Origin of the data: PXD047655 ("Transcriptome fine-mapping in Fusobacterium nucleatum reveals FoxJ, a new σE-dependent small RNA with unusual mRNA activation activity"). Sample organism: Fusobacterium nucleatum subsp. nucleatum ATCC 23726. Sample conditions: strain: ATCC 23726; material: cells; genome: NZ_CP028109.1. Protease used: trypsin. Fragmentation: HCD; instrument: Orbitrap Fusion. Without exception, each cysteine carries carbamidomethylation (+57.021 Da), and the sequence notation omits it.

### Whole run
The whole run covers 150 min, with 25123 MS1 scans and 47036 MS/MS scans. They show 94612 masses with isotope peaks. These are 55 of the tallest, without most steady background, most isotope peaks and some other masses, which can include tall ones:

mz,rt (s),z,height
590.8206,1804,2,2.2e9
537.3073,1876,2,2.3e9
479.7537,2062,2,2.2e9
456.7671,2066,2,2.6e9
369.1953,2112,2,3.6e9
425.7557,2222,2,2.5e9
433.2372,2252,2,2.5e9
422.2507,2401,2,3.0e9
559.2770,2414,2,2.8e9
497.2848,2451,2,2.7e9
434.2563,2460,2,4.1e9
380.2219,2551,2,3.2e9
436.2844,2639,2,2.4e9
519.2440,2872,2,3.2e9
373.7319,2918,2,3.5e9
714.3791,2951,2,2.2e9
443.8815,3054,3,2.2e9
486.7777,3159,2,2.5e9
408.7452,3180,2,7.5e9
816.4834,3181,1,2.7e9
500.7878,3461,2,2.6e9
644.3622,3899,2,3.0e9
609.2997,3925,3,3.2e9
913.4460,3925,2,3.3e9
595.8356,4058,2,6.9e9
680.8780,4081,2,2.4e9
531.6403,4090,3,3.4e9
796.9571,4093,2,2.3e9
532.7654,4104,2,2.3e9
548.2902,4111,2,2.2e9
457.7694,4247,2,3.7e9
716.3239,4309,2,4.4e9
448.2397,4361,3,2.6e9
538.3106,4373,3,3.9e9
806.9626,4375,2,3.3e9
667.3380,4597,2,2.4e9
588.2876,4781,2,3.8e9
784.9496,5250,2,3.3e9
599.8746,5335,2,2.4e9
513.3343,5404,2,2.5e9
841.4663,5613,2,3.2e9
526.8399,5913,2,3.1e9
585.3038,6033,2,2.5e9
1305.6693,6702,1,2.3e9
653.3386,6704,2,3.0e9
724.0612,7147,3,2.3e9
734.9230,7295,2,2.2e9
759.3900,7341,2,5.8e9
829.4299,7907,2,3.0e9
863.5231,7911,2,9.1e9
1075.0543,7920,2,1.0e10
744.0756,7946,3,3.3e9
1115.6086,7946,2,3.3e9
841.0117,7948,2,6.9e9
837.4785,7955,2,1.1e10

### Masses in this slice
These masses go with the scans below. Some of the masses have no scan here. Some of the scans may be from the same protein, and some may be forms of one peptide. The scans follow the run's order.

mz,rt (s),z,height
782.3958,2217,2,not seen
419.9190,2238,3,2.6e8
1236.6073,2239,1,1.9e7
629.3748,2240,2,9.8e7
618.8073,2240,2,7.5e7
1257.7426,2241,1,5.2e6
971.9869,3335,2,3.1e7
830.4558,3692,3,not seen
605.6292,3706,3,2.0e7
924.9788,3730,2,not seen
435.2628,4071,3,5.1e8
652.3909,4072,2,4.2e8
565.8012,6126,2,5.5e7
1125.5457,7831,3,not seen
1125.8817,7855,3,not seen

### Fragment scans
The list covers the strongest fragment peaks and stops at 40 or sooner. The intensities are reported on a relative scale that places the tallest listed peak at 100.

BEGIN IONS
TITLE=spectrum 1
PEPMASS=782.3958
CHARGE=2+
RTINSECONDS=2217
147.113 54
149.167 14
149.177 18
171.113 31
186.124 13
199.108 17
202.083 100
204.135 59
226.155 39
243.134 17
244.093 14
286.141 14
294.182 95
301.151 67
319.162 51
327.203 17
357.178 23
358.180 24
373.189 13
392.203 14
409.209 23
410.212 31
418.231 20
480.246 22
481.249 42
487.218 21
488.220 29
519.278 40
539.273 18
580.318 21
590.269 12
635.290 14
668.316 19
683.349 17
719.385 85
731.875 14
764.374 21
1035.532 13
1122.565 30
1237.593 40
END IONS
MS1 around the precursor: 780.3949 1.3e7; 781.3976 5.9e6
Proposed sequence: TPKN[+0.9840]SSTSQITVDGK, probability 0.99
From: Autotransporter domain-containing protein (HMPREF0397_1414, D5RDX9)
Ion assignments: y1 147.113, a2 171.113, y2-18 186.124, b2 199.108, y2 204.135, y3-18 301.151, y3 319.162, b3 327.203, y4 418.231, y5 519.278, y13(2+) 683.349, y14(2+) 731.875, y10 1035.532, y11 1122.565, y12 1237.593

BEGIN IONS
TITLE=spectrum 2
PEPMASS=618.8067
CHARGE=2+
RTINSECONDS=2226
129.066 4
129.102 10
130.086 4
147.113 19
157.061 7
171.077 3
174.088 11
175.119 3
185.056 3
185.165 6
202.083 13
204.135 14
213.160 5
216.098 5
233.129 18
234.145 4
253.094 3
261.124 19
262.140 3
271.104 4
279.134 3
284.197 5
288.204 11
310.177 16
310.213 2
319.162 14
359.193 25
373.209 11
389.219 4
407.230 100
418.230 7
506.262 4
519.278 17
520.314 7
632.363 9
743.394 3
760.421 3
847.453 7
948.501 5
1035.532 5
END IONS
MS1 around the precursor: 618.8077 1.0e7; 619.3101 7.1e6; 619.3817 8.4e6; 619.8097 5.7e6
Relative to scan 1, the neutral mass is about 327.18 Da lighter. Recurring here: scan 1's y1, y2, y3, y4, y5 and y10.
Proposed sequence: NSSTSQITVDGK, probability 0.99
From: Autotransporter domain-containing protein (HMPREF0397_1414, D5RDX9)
Ion assignments: y1-18 129.102, y1-17 130.086, y1 147.113, a2 174.088, b2-17 185.056, b2 202.083, y2 204.135, b3-18 271.104, y3 319.162, y4 418.230, y5 519.278, y6 632.363, y7-17 743.394, y7 760.421, y8 847.453, y9 948.501, y10 1035.532

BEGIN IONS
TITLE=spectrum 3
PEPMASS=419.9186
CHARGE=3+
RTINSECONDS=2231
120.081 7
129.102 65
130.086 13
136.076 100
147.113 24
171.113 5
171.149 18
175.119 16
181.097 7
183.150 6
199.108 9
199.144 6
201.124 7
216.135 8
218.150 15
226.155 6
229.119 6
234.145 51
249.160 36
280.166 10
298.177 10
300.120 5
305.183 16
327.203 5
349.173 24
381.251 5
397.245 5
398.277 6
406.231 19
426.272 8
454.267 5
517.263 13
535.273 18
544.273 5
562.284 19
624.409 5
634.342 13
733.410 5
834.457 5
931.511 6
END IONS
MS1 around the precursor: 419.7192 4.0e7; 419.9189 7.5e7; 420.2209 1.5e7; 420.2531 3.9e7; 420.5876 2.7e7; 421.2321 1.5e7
Proposed sequence: VVKPTVVETSAK, probability 0.99
From: Autotransporter domain-containing protein (HMPREF0397_1414, D5RDX9)
Ion assignments: y1-18 129.102, y1-17 130.086, y1 147.113, a2 171.149, b2 199.144, y2-17 201.124, y2 218.150, internal PTV-18 280.166, internal PTV 298.177, y3 305.183, internal KPT 327.203, internal PTVV 397.245, y4 406.231, internal VKPT 426.272, y5-18 517.263, y5 535.273, b6 624.409, y6 634.342, y7 733.410, y8 834.457, y9 931.511

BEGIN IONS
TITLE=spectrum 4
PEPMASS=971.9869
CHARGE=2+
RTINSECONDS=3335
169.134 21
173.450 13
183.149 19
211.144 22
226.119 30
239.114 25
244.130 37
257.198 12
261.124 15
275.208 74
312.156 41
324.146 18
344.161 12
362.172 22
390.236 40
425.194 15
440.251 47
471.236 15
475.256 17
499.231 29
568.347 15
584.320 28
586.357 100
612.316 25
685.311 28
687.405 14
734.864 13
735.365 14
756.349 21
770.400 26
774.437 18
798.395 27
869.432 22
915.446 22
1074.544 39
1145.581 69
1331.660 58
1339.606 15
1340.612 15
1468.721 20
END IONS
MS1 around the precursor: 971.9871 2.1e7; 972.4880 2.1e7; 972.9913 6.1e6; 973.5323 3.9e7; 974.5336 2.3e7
Proposed sequence: IPYTHWAGNESTPVDKK, probability 0.75 / IPYTHWAGDQSTPVDKK, probability 0.20
Different peptides fit this precursor.
From: Autotransporter domain-containing protein (HMPREF0397_1414, D5RDX9), if the peptide is right
Ion assignments, taking the likeliest candidate: a2 183.149, b2 211.144, internal TH 239.114, internal DK 244.130, y2-18 257.198, internal PY 261.124, y2 275.208, internal PVD 312.156, internal HW 324.146, internal PYT-18 344.161, internal PYT 362.172, y3 390.236, internal THW 425.194, internal PVDK 440.251, b4 475.256, internal PYTH 499.231, y5-18 568.347, a5 584.320, y5 586.357, b5 612.316, internal PYTHW 685.311, y6 687.405, y13(2+) 734.864, y13(2+)+i 735.365, internal PYTHWA 756.349, a6 770.400, y7 774.437, b6 798.395, b7 869.432, y16(2+) 915.446, y10 1074.544, y11 1145.581, y12 1331.660, b12-18 1339.606, b12-18+i 1340.612, y13 1468.721

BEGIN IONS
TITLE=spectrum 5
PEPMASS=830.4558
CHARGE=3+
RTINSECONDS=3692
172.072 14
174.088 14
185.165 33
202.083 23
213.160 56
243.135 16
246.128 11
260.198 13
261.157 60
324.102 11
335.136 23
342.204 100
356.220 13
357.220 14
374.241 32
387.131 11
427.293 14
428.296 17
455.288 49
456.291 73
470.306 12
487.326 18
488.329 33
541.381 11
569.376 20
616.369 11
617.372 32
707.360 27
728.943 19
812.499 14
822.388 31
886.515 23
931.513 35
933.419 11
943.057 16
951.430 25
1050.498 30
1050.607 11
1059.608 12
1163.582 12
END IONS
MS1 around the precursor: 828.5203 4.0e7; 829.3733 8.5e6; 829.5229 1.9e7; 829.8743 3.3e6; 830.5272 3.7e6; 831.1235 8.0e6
Proposed sequence: NSSTSQITVDGK[+14.0157]VVKPTVVETSAK, probability 0.35
From: Autotransporter domain-containing protein (HMPREF0397_1414, D5RDX9), if the peptide is right
Ion assignments: a2 174.088, b2 202.083, y14(2+) 728.943, y17(2+) 886.515, y9 931.513, y18(2+) 943.057, y20(2+) 1050.607, y10 1059.608

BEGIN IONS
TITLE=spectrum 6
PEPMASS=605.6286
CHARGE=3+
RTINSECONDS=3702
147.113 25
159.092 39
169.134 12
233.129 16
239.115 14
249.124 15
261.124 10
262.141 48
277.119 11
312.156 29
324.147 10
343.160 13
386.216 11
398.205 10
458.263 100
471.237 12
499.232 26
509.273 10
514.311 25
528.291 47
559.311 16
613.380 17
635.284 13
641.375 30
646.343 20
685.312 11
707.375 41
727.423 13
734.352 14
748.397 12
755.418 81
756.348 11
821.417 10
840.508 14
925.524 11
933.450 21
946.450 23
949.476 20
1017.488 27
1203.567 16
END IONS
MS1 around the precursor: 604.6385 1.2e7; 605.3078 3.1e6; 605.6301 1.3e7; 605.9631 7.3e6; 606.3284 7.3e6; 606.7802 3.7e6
Proposed sequence: IPYTHWAGDQSTPVDK, probability 0.45 / IPYTHWAGNESTPVDK, probability 0.40
Different peptides fit this precursor.
Ion assignments, taking the likeliest candidate: y1 147.113, imm W 159.092, y2 262.141, internal PVD 312.156, y4 458.263, internal PYTH 499.232, y5 559.311, y6 646.343, internal PYTHW 685.312, internal PYTHWA 756.348, y9 946.450, y10 1017.488, y11 1203.567
Looks chimeric with: RLSGNLNIGANPTAQYK (3+), giving y4 509.273, b5 528.291, b6 641.375, y6 707.375, b7 755.418, y7 821.417, b9 925.524, y9 949.476

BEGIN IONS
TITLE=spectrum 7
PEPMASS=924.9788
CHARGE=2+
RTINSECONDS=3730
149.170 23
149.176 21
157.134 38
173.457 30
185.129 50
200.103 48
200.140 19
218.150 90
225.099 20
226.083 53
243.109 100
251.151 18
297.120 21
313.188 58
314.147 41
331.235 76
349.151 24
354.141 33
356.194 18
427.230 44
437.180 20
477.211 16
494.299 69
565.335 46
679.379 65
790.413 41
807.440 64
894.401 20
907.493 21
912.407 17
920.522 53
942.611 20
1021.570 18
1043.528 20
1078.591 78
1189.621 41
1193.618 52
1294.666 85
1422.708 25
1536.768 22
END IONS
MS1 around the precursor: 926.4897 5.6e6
Proposed sequence: IAQNQTDGTIQNAYLAK, probability 0.99
From: Autotransporter domain-containing protein (HMPREF0397_1414, D5RDX9)
Ion assignments: a2 157.134, b2 185.129, internal AQ 200.103, y2-18 200.140, y2 218.150, internal QN 243.109, b3 313.188, internal AQN 314.147, y3 331.235, internal NAY 349.151, internal IQN 356.194, b4 427.230, internal QNAY 477.211, y4 494.299, y5 565.335, y6 679.379, y7-17 790.413, y7 807.440, b9-17 912.407, y8 920.522, y9 1021.570, y10 1078.591, y11 1193.618, y12 1294.666, y14 1536.768

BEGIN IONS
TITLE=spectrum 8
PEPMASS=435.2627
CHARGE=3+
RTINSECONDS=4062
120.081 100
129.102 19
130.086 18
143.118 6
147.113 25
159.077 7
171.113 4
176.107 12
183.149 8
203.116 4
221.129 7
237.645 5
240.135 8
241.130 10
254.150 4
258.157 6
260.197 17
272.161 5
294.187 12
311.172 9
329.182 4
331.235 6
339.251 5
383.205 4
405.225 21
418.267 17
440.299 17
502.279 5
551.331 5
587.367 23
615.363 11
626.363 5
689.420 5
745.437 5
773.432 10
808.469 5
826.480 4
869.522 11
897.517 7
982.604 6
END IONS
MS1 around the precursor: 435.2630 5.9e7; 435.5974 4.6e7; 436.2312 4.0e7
Proposed sequence: FTRPITGLSALK, probability 0.99
From: Autotransporter domain-containing protein (HMPREF0397_1414, D5RDX9)
Ion assignments: imm F 120.081, y1-18 129.102, y1-17 130.086, internal GL-28 143.118, y1 147.113, internal TG 159.077, internal GL 171.113, b3(2+) 203.116, a2 221.129, internal ITG-18 254.150, internal TR 258.157, y2 260.197, internal ITG 272.161, internal GLSA 329.182, y3 331.235, b3 405.225, y4 418.267, b4 502.279, a5 587.367, b5 615.363, y7 689.420, a7 745.437, b7 773.432

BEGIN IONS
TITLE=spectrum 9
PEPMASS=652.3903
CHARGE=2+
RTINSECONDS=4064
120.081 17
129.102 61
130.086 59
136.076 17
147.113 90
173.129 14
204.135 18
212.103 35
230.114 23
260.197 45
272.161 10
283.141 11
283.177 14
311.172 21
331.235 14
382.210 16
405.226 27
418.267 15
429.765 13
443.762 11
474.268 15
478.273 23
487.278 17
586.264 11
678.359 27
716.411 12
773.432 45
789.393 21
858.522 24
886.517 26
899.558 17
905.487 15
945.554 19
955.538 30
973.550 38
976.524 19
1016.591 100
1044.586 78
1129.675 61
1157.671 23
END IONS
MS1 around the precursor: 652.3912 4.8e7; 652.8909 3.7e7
Same neutral mass as scan 8, at another charge and at about the same time. The peaks in common include scan 8's b3, b7, y1, y2, y3 and y4.
Proposed sequence: FTRPITGLSALK, probability 0.99
From: Autotransporter domain-containing protein (HMPREF0397_1414, D5RDX9)
Ion assignments: imm F 120.081, y1-18 129.102, y1-17 130.086, y1 147.113, y2 260.197, internal ITG 272.161, y3 331.235, b3 405.226, y4 418.267, b8(2+) 443.762, b9-18(2+) 478.273, b9(2+) 487.278, b6 716.411, b7 773.432, a8 858.522, b8 886.517, y9 899.558, a9 945.554, b9-18 955.538, b9 973.550, a10 1016.591, b10 1044.586, a11 1129.675, b11 1157.671
Looks chimeric with: GATVAVQGFGNVGK (2+), giving y2 204.135, b3 230.114, y5 474.268, y7 678.359, y9 905.487, y10 976.524

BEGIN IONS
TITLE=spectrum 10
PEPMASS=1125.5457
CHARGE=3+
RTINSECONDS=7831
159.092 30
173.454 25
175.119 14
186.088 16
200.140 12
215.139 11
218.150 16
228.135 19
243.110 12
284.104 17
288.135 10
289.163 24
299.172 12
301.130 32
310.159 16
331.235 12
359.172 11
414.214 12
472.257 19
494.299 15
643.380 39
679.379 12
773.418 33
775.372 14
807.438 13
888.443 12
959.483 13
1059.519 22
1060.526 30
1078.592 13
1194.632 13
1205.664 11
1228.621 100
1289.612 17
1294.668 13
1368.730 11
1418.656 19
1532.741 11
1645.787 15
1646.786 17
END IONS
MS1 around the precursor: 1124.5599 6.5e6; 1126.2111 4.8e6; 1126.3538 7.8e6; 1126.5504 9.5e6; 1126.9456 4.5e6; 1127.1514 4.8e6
Proposed sequence: WNIYSGSLTWMAN[+0.9840]IAQNQTDGTIQNAYLAK selected as M+1, probability 0.35 / WNIYSGSLTWMANIAQN[+0.9840]QTDGTIQNAYLAK selected as M+1, probability 0.25 / WNIYSGSLTWMANIAQNQTDGTIQNAYLAK selected as M+2, probability 0.10 / WNIYSGSLTWMANIAQ[+0.9840]NQTDGTIQNAYLAK selected as M+1, probability 0.10
A deamidated peptide is hard to tell from a heavier isotope of the unmodified one.
From: Autotransporter domain-containing protein (HMPREF0397_1414, D5RDX9), if the peptide is right
Ion assignments, taking the likeliest candidate: imm W 159.092, y2-18 200.140, y2 218.150, b2-17 284.104, b2 301.130, y3 331.235, b3 414.214, y4 494.299, y6 679.379, y7 807.438, y10 1078.592, y12 1294.668

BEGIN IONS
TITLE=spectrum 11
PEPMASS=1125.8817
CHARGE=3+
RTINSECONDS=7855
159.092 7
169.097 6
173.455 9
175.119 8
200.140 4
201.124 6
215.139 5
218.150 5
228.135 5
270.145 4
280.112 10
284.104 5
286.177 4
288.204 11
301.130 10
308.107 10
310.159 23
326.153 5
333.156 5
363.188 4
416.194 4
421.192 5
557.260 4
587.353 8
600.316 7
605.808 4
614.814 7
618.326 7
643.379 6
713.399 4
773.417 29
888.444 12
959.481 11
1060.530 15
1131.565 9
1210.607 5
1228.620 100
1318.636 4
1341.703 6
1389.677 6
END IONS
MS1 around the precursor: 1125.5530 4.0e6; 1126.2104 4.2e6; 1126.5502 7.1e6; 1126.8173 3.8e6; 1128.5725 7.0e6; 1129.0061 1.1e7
Proposed sequence: WNIYSGSLTWMAN[+0.9840]IAQNQTDGTIQNAYLAK selected as M+2, probability 0.10 / WNIYSGSLTWMANIAQN[+0.9840]QTDGTIQNAYLAK selected as M+2, probability 0.10 / WNIYSGSLTWMANIAQNQTDGTIQN[+0.9840]AYLAK selected as M+2, probability 0.10 / WNIYSGSLTWMANIAQNQTDGTIQNAYLAK selected as M+3, probability 0.05
A deamidated peptide is hard to tell from a heavier isotope of the unmodified one.
From: Autotransporter domain-containing protein (HMPREF0397_1414, D5RDX9), if the peptide is right
Ion assignments, taking the likeliest candidate: imm W 159.092, y2-18 200.140, y2-17 201.124, y2 218.150, b2-17 284.104, b2 301.130, y24-17(2+) 1318.636

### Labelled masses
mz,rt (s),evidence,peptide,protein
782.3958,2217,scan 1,TPKN[+0.9840]SSTSQITVDGK,Autotransporter domain-containing protein (D5RDX9)
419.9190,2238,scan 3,VVKPTVVETSAK,Autotransporter domain-containing protein (D5RDX9)
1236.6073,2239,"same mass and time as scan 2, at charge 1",NSSTSQITVDGK,Autotransporter domain-containing protein (D5RDX9)
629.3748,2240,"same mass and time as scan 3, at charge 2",VVKPTVVETSAK,Autotransporter domain-containing protein (D5RDX9)
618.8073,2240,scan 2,NSSTSQITVDGK,Autotransporter domain-containing protein (D5RDX9)
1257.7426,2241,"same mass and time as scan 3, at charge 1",VVKPTVVETSAK,Autotransporter domain-containing protein (D5RDX9)
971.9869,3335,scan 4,IPYTHWAGNESTPVDKK (uncertain),"Autotransporter domain-containing protein (D5RDX9), if the peptide is right"
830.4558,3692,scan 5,NSSTSQITVDGK[+14.0157]VVKPTVVETSAK (only a guess),"Autotransporter domain-containing protein (D5RDX9), if the peptide is right"
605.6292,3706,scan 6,IPYTHWAGDQSTPVDK (only a guess),-
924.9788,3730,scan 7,IAQNQTDGTIQNAYLAK,Autotransporter domain-containing protein (D5RDX9)
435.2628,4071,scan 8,FTRPITGLSALK,Autotransporter domain-containing protein (D5RDX9)
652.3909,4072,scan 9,FTRPITGLSALK,Autotransporter domain-containing protein (D5RDX9)
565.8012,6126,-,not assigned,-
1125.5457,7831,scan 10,WNIYSGSLTWMAN[+0.9840]IAQNQTDGTIQNAYLAK selected as M+1 (only a guess),"Autotransporter domain-containing protein (D5RDX9), if the peptide is right"
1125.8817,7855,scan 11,WNIYSGSLTWMAN[+0.9840]IAQNQTDGTIQNAYLAK selected as M+2 (only a guess),"Autotransporter domain-containing protein (D5RDX9), if the peptide is right"

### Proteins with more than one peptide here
- Scans 1, 2, 3, 7, 8 and 9: 5 peptides of Autotransporter domain-containing protein (HMPREF0397_1414, D5RDX9). These scans cover residues 1850-1876, 1897-1908 and 1966-1982 of its 2072 residues. Scans 4, 5, 10 and 11 may belong here too.